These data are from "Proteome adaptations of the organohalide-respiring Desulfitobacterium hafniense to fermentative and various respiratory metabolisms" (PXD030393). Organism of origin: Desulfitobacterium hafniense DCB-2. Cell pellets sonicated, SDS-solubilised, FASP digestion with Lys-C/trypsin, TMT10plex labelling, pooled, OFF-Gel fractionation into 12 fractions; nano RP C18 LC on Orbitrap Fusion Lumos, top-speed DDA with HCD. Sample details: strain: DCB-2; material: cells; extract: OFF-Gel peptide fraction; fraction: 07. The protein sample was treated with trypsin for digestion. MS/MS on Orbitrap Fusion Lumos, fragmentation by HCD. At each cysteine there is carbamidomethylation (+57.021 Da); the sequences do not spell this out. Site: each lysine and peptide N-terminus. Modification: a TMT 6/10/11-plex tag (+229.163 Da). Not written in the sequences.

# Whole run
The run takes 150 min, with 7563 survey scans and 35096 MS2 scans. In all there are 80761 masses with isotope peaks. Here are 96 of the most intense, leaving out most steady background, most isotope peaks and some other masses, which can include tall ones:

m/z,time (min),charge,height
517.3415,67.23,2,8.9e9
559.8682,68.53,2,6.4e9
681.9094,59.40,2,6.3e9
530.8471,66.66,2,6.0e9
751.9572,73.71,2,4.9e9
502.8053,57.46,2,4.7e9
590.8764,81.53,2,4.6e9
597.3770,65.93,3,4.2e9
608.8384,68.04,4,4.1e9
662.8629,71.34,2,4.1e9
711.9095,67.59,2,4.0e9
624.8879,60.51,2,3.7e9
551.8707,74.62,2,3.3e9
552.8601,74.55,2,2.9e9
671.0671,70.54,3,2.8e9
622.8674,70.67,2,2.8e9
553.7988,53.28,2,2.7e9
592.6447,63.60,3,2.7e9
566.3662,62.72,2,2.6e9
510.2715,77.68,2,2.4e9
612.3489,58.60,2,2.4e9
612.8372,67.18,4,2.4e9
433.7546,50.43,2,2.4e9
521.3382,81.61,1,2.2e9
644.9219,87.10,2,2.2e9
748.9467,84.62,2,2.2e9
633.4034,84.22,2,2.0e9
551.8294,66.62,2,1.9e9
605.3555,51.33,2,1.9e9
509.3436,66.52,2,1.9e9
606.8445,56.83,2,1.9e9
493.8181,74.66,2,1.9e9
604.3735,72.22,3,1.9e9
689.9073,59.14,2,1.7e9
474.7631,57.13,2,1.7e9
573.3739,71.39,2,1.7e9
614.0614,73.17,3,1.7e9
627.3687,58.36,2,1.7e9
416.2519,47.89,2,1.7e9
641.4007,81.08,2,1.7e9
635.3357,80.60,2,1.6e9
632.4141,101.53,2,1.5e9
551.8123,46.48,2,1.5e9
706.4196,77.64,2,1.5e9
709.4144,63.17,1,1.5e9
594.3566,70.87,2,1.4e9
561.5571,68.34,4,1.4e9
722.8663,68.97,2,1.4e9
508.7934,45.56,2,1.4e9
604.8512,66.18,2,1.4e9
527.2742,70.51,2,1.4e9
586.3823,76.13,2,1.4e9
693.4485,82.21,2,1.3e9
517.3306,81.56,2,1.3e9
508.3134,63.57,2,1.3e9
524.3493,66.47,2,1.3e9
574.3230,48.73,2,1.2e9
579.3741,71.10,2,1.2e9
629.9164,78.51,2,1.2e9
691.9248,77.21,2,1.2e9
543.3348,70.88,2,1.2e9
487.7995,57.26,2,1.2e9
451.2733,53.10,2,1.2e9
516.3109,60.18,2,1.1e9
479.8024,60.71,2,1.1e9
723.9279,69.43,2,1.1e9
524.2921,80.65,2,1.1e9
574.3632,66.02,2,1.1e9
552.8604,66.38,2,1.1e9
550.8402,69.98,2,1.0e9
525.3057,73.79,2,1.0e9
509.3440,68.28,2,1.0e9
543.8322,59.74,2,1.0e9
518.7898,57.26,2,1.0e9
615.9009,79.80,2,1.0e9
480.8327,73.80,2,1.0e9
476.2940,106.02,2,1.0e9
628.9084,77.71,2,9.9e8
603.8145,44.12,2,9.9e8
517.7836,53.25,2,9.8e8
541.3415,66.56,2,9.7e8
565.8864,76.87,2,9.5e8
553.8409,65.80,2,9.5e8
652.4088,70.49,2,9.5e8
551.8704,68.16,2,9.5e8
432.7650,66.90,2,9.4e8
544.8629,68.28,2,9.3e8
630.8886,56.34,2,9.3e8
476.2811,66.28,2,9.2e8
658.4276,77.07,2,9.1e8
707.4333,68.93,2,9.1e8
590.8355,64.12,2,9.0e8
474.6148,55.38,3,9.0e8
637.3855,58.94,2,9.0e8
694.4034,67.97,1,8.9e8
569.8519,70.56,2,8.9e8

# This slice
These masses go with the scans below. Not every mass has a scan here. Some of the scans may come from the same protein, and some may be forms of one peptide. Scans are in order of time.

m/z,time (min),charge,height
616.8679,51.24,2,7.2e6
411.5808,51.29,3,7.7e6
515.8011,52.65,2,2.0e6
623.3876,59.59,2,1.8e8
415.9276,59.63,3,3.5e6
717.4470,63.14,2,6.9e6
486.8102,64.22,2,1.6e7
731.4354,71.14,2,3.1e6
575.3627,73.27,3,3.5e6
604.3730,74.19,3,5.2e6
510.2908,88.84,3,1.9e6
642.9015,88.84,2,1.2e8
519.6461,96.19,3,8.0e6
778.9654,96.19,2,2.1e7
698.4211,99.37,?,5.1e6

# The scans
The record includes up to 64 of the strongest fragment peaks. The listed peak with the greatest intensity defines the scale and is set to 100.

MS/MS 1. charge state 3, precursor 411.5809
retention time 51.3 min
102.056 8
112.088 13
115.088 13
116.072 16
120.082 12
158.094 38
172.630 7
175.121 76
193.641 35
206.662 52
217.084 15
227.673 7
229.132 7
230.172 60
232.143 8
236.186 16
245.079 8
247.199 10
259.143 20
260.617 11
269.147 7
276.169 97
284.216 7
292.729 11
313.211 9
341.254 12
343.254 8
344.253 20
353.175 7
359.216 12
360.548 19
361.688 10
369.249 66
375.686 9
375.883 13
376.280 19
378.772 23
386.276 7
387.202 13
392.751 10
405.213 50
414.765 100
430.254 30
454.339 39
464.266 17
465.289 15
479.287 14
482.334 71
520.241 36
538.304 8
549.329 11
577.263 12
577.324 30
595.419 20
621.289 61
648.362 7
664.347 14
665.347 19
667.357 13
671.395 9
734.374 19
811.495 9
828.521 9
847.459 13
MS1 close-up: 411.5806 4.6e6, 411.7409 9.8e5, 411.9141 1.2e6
Peptide call: RIITDETR (confidence 99%)
Source protein: Ketol-acid reductoisomerase (NADP(+)) (ilvC, B8FU98)
What each peak is:
414.765,b5 2+
276.169,y2
175.121,y1
482.334,b2-NH3
621.289,y5
230.172,whole tag
405.213,y3
158.094,y1-NH3
520.241,y4
193.641,b1 2+
259.143,y2-NH3
595.419,b3-NH3
734.374,y6
217.084,int TD
479.287,b6 2+
387.202,y3-H2O
112.088,Imm-R-NH3
847.459,y7
811.495,b5-NH3
828.521,b5
245.079,int DE
102.056,Imm-E
386.276,b1

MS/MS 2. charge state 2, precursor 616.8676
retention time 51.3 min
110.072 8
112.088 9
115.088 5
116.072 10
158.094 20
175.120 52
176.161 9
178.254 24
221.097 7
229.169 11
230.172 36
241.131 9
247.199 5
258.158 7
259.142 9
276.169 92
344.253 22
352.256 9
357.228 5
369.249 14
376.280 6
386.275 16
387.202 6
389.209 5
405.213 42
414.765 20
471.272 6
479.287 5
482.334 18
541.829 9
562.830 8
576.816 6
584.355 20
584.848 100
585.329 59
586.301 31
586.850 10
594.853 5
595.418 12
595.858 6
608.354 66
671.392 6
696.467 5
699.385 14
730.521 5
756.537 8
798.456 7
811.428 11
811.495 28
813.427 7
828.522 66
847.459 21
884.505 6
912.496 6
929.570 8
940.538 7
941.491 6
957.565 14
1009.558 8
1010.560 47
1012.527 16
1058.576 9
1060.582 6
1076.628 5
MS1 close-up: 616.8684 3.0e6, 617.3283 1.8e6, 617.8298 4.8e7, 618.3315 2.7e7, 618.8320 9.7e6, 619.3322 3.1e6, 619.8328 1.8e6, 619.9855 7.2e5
Same neutral mass as scan 1, in a different charge state and at about the same time. The peaks in common include that scan's b1, b5, b5 2+, b6 2+, y1, y2, y3 and y7.
Peptide call: RIITDETR (confidence 85%)
Source protein: Ketol-acid reductoisomerase (NADP(+)) (ilvC, B8FU98)
What each peak is:
276.169,y2
828.522,b5
608.354,parent-NH3 2+
175.120,y1
405.213,y3
230.172,whole tag
811.495,b5-NH3
847.459,y7
158.094,y1-NH3
414.765,b5 2+
482.334,b2-NH3
386.275,b1
957.565,b6
595.418,b3-NH3
259.142,y2-NH3
112.088,Imm-R-NH3
929.570,a6
940.538,b6-NH3
258.158,y2-H2O
387.202,y3-H2O
696.467,b4-NH3
479.287,b6 2+

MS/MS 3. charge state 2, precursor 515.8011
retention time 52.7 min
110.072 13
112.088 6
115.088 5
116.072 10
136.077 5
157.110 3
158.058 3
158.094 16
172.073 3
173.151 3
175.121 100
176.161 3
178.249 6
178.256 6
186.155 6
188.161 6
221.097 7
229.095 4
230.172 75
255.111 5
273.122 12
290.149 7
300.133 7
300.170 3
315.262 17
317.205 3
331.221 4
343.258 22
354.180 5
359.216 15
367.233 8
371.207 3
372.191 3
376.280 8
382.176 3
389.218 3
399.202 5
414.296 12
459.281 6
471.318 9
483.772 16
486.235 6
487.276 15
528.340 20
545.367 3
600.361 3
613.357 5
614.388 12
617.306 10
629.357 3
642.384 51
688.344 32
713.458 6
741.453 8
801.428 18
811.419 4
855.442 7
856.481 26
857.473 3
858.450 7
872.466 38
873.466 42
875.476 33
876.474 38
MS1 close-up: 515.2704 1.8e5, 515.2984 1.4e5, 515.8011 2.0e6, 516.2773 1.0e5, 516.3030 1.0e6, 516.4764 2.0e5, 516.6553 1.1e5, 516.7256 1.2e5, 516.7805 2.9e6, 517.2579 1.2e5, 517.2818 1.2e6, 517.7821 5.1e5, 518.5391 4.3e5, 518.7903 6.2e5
Peptide call: LAGGNVDR (confidence 99%)
Source protein: Flotillin-like protein FloA (floA, B8FYJ9)
What each peak is:
175.121,y1
230.172,whole tag
642.384,b5
688.344,y7
856.481,b7
343.258,b1
528.340,b4
315.262,a1
158.094,y1-NH3
414.296,b2
614.388,a5
273.122,y2-NH3
617.306,y6
471.318,b3
741.453,b6
290.149,y2
300.133,int AGGN
486.235,y4-NH3
112.088,Imm-R-NH3
713.458,a6
229.095,int GGN
172.073,int GN
371.207,y3-H2O
372.191,y3-NH3
157.110,y1-H2O
389.218,y3

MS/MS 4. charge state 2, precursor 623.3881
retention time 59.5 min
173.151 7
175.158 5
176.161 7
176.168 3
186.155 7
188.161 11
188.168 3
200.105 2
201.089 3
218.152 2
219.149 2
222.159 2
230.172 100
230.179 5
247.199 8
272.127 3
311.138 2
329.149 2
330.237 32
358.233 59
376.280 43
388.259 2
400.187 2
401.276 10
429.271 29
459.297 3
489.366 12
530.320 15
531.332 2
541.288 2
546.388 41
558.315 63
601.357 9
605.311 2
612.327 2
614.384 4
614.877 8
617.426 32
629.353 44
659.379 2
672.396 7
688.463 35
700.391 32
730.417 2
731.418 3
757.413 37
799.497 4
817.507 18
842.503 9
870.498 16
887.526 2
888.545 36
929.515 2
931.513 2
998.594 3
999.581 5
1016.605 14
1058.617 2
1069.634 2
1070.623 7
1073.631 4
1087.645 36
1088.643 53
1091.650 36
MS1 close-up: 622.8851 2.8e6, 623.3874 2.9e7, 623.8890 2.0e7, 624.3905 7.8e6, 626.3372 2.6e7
Peptide call: QAEAAGLK (confidence 99%)
Source protein: Ketol-acid reductoisomerase (NADP(+)) (ilvC, B8FU98)
What each peak is:
230.172,whole tag
558.315,b3
358.233,b1
629.353,b4
376.280,y1
546.388,y3
757.413,b6
888.545,y7
688.463,y5
330.237,a1
700.391,b5
617.426,y4
429.271,b2
817.507,y6
870.498,b7
530.320,a3
489.366,y2
401.276,a2
842.503,a7
601.357,a4
614.877,parent-NH3 2+
672.396,a5
799.497,y6-H2O
614.384,parent-H2O 2+
272.127,int AEA
201.089,int AE
200.105,int AAG
541.288,b3-NH3
329.149,int EAAG
612.327,b4-NH3

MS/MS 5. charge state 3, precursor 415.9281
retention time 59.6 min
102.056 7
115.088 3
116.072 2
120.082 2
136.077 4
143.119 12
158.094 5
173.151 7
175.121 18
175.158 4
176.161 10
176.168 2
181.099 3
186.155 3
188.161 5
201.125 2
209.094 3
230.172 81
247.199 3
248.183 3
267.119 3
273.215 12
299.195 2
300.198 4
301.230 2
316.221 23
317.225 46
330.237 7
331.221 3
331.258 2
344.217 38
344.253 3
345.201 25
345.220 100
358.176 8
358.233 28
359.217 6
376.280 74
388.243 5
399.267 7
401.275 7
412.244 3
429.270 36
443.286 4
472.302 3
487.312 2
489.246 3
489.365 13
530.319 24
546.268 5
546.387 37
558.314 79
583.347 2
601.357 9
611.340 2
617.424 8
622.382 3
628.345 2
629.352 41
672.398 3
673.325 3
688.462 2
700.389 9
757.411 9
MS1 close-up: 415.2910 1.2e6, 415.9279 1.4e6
Same neutral mass as scan 4, in a different charge state and at about the same time. Recurring here: scan 4's b4, b5, b6, y1, y2, y3, y4 and y5.
Peptide call: QAEAAGLK (confidence 99%)
Source protein: Ketol-acid reductoisomerase (NADP(+)) (ilvC, B8FU98)
What each peak is:
230.172,whole tag
558.314,b3
376.280,y1
629.352,b4
546.387,y3
429.270,b2
358.233,b1
530.319,a3
489.365,y2
601.357,a4
757.411,b6
700.389,b5
617.424,y4
102.056,Imm-E
401.275,a2
330.237,a1
672.398,a5
412.244,b2-NH3
611.340,b4-H2O
688.462,y5

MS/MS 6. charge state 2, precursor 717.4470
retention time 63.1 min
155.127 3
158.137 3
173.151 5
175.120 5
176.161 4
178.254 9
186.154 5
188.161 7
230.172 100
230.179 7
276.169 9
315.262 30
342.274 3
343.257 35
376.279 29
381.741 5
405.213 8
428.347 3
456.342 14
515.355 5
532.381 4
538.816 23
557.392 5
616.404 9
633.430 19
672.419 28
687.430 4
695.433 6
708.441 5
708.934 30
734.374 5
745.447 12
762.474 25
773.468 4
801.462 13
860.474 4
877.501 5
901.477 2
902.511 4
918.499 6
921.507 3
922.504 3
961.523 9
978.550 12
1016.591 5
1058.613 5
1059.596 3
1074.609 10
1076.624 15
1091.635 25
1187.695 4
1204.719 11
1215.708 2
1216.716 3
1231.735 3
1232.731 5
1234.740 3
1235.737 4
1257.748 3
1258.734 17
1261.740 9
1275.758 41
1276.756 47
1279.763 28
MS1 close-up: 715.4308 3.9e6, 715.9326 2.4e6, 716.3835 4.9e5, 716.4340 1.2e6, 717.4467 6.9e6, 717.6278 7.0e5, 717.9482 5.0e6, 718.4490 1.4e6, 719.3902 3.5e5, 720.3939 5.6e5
Peptide call: IITDETRK (confidence 99%)
Source protein: Ketol-acid reductoisomerase (NADP(+)) (ilvC, B8FU98)
What each peak is:
230.172,whole tag
343.257,b1
708.934,parent-NH3 2+
315.262,a1
376.279,y1
672.419,b4
1091.635,y7
762.474,y4
633.430,y3
456.342,b2
801.462,b5
978.550,y6
745.447,y4-NH3
1074.609,y7-NH3
616.404,y3-NH3
961.523,y6-NH3
708.441,parent-H2O 2+
381.741,y4 2+
515.355,y2-NH3
1058.613,b7
877.501,y5
557.392,b3
860.474,y5-NH3
773.468,a5
902.511,b6
532.381,y2
428.347,a2

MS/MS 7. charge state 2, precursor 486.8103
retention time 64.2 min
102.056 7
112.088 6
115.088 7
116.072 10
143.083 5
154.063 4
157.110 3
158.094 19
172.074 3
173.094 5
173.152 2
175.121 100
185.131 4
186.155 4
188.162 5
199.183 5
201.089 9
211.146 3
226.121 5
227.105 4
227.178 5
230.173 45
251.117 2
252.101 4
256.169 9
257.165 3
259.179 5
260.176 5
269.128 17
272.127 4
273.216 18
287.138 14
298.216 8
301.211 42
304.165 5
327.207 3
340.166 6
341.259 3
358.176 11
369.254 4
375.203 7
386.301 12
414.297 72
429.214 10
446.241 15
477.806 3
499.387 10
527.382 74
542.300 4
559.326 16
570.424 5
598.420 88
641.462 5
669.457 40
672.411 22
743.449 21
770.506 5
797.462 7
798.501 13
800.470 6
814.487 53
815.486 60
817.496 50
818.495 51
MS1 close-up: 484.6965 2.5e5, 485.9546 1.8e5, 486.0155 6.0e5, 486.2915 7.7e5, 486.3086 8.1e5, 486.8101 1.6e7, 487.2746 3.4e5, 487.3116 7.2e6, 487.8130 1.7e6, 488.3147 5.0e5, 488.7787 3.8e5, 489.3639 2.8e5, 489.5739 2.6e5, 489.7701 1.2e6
Peptide call: ALIAAER (confidence 95%)
Source protein: Flotillin-like protein FloA (floA, B8FYJ9)
What each peak is:
175.121,y1
598.420,b4
527.382,b3
414.297,b2
230.173,whole tag
301.211,b1
669.457,b5
672.411,y6
158.094,y1-NH3
273.216,a1
559.326,y5
446.241,y4
287.138,y2-NH3
798.501,b6
386.301,a2
358.176,y3-NH3
499.387,a3
429.214,y4-NH3
256.169,int IAA
201.089,int AE
298.216,int LIA
102.056,Imm-E
115.088,int AA-CO
375.203,y3
112.088,Imm-R-NH3
199.183,int LI-CO
304.165,y2
143.083,int AA
770.506,a6
641.462,a5
173.094,int AE-CO
570.424,a4
227.178,int LI
185.131,int IA
369.254,int LIAA
272.127,int AAE
542.300,y5-NH3
477.806,parent-H2O 2+
157.110,y1-H2O

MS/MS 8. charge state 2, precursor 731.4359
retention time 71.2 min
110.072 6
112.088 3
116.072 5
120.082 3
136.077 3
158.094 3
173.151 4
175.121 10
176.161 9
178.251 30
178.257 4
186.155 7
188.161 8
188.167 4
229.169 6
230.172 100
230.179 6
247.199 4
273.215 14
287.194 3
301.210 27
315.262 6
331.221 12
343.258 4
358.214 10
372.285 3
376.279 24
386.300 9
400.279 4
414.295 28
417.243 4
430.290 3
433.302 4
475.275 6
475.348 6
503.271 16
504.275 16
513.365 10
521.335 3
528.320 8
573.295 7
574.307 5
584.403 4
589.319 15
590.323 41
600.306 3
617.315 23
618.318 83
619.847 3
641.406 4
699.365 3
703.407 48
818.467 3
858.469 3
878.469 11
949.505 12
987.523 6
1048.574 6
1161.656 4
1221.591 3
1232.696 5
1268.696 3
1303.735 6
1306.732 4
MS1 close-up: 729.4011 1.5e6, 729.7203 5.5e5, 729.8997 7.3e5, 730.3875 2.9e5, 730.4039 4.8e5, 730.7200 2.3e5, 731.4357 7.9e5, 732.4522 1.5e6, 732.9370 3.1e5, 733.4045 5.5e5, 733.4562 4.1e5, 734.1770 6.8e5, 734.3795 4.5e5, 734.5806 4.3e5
Peptide call: ALVAGGCEVK (confidence 99%)
Source protein: Glycosyl transferase group 1 (Dhaf_4495, B8FWJ8)
What each peak is:
230.172,whole tag
414.295,b2
301.210,b1
376.279,y1
273.215,a1
949.505,y7
878.469,y6
513.365,b3
386.300,a2
987.523,b8
1048.574,y8
475.348,y2
584.403,b4
1161.656,y9

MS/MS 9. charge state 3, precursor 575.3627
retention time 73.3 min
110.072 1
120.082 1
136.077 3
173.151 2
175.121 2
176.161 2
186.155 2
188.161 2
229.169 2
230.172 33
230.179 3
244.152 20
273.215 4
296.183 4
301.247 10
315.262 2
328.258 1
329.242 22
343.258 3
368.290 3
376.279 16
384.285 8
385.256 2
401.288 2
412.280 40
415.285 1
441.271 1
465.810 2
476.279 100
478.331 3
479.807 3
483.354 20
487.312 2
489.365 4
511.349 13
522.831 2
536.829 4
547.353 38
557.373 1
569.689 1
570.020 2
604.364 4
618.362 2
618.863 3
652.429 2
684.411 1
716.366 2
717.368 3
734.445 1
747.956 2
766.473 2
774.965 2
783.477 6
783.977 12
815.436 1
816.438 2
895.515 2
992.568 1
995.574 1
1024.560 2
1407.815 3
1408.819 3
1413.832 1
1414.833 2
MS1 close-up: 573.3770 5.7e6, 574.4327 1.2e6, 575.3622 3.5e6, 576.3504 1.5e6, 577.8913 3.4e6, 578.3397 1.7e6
Peptide call: LKEENYLK (confidence 90%)
Source protein: protein adenylyltransferase (Dhaf_1130, B8FZW6)
What each peak is:
230.172,whole tag
376.279,y1
489.365,y2
536.829,b5 2+
343.258,b1
618.863,b6 2+ iso1
479.807,b4 2+
136.077,Imm-Y
315.262,a1
618.362,b6 2+
766.473,y4
652.429,y3
1024.560,y6
570.020,parent-NH3 3+ iso1
895.515,y5
415.285,b3 2+
569.689,parent-NH3 3+

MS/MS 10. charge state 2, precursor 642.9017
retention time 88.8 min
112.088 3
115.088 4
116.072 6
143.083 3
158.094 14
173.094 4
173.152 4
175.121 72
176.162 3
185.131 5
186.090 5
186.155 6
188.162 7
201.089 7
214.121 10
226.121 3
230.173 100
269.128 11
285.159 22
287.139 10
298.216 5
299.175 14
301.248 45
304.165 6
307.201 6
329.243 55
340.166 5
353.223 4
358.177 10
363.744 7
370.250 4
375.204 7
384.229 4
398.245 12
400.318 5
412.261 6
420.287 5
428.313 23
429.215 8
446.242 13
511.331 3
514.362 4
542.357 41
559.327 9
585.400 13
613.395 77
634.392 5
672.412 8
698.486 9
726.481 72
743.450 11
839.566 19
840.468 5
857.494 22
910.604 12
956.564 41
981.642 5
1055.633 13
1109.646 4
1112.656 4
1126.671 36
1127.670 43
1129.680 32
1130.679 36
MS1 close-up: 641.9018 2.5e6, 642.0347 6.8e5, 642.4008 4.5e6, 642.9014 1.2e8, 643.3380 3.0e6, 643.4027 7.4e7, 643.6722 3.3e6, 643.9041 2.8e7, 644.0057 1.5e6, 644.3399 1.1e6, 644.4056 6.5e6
Relative to scan 7, this peptide measures about 312.18 Da heavier. Shared peaks include scan 7's y1, y2, y3, y4, y5 and y6. Shifted by that mass: scan 7's b1 to 613.395 (b4 here), b2 to 726.481 (b5 here), b3 to 839.566 (b6 here), b4 to 910.604 (b7 here), b5 to 981.642 (b8 here).
Peptide call: VVNALIAAER (confidence 99%)
Source protein: Flotillin-like protein FloA (floA, B8FYJ9)
What each peak is:
230.173,whole tag
613.395,b4
726.481,b5
175.121,y1
329.243,b1
301.248,a1
956.564,y9
542.357,b3
428.313,b2
285.159,int VNA
857.494,y8
839.566,b6
299.175,int NAL
158.094,y1-NH3
585.400,a4
446.242,y4
910.604,b7
398.245,int VNAL
743.450,y7
287.139,y2-NH3
358.177,y3-NH3
214.121,int VN
559.327,y5
698.486,a5
429.215,y4-NH3
672.412,y6
375.204,y3
201.089,int AE
304.165,y2
412.261,int NALI
840.468,y8-NH3
634.392,parent-NH3 2+
400.318,a2
185.131,int AL
186.090,int NA
298.216,int ALI
981.642,b8
173.094,int AE-CO
115.088,int AA-CO
514.362,a3
112.088,Imm-R-NH3
143.083,int AA

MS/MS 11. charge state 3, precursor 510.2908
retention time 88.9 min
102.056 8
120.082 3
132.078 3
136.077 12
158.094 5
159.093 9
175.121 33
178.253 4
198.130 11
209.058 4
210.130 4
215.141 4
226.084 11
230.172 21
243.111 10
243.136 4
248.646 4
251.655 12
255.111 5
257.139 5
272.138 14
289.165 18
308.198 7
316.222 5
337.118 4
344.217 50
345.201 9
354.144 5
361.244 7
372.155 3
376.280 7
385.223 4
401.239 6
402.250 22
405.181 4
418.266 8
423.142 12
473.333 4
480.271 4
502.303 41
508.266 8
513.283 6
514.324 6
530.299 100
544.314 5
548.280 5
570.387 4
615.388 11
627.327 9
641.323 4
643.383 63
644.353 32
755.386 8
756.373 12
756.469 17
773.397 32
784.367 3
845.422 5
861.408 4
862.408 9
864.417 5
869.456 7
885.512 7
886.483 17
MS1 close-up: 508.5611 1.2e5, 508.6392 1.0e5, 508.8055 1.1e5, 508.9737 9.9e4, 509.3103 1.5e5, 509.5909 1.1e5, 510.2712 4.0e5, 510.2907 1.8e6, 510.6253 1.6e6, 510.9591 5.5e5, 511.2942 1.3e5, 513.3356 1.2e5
Peptide call: NWLLENQINR (confidence 99%)
Source protein: Ketol-acid reductoisomerase (NADP(+)) (ilvC, B8FU98)
What each peak is:
530.299,b2
643.383,b3
344.217,b1
502.303,a2
175.121,y1
773.397,y6
644.353,y5
402.250,y3
230.172,whole tag
289.165,y2
756.469,b4
886.483,y7
272.138,y2-NH3
756.373,y6-NH3
615.388,a3
243.111,int NQ
159.093,Imm-W
627.327,y5-NH3
755.386,y6-H2O
102.056,Imm-E
869.456,y7-NH3
885.512,b5
513.283,y4-NH3
354.144,int ENQ-H2O
158.094,y1-NH3
316.222,a1
215.141,int LE-CO
243.136,int LE
385.223,y3-NH3
372.155,int ENQ

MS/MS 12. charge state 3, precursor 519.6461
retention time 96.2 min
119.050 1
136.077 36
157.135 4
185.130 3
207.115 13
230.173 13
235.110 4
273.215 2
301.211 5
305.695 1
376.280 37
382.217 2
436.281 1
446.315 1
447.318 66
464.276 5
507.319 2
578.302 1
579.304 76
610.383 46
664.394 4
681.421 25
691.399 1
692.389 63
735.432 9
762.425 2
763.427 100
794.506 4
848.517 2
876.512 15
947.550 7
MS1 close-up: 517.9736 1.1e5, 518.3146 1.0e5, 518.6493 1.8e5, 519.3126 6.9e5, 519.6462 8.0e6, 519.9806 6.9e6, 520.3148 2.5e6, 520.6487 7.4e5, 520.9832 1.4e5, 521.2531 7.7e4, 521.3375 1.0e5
Peptide call: AYDLALAYAK (confidence 99%)
Source protein: Ketol-acid reductoisomerase (NADP(+)) (ilvC, B8FU98)
What each peak is:
763.427,b5
579.304,b3
447.318,y2
692.389,b4
610.383,y3
376.280,y1
136.077,Imm-Y
681.421,y4
876.512,b6
230.173,whole tag
207.115,int AY-CO
735.432,a5
947.550,b7
301.211,b1
464.276,b2
664.394,y4-NH3
235.110,int AY
794.506,y5
157.135,int LA-CO
185.130,int LA
848.517,y6-NH3
273.215,a1
436.281,a2
305.695,y3 2+

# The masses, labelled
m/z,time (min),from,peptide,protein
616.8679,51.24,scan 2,RIITDETR,ilvC
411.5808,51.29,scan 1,RIITDETR,ilvC
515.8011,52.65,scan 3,LAGGNVDR,floA
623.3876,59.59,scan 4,QAEAAGLK,ilvC
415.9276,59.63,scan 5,QAEAAGLK,ilvC
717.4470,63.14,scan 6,IITDETRK,ilvC
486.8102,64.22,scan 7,ALIAAER,floA
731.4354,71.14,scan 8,ALVAGGCEVK,Glycosyl transferase group 1 (B8FWJ8)
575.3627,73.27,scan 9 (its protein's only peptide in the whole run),LKEENYLK,protein adenylyltransferase (B8FZW6) (rests on one peptide)
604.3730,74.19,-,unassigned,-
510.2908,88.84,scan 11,NWLLENQINR,ilvC
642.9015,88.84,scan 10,VVNALIAAER,floA
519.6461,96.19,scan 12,AYDLALAYAK,ilvC
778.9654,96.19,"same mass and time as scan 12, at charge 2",AYDLALAYAK,ilvC
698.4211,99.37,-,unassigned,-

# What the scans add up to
- Scans 1, 2, 4, 5, 6, 11 and 12: 5 peptides of Ketol-acid reductoisomerase (NADP(+)) (ilvC, B8FU98). These scans cover residues 56-63, 161-170, 265-273 and 290-299 of its 333 residues.
- Scans 3, 7 and 10: 3 peptides of Flotillin-like protein FloA (floA, B8FYJ9). These scans cover residues 85-102 of its 333 residues.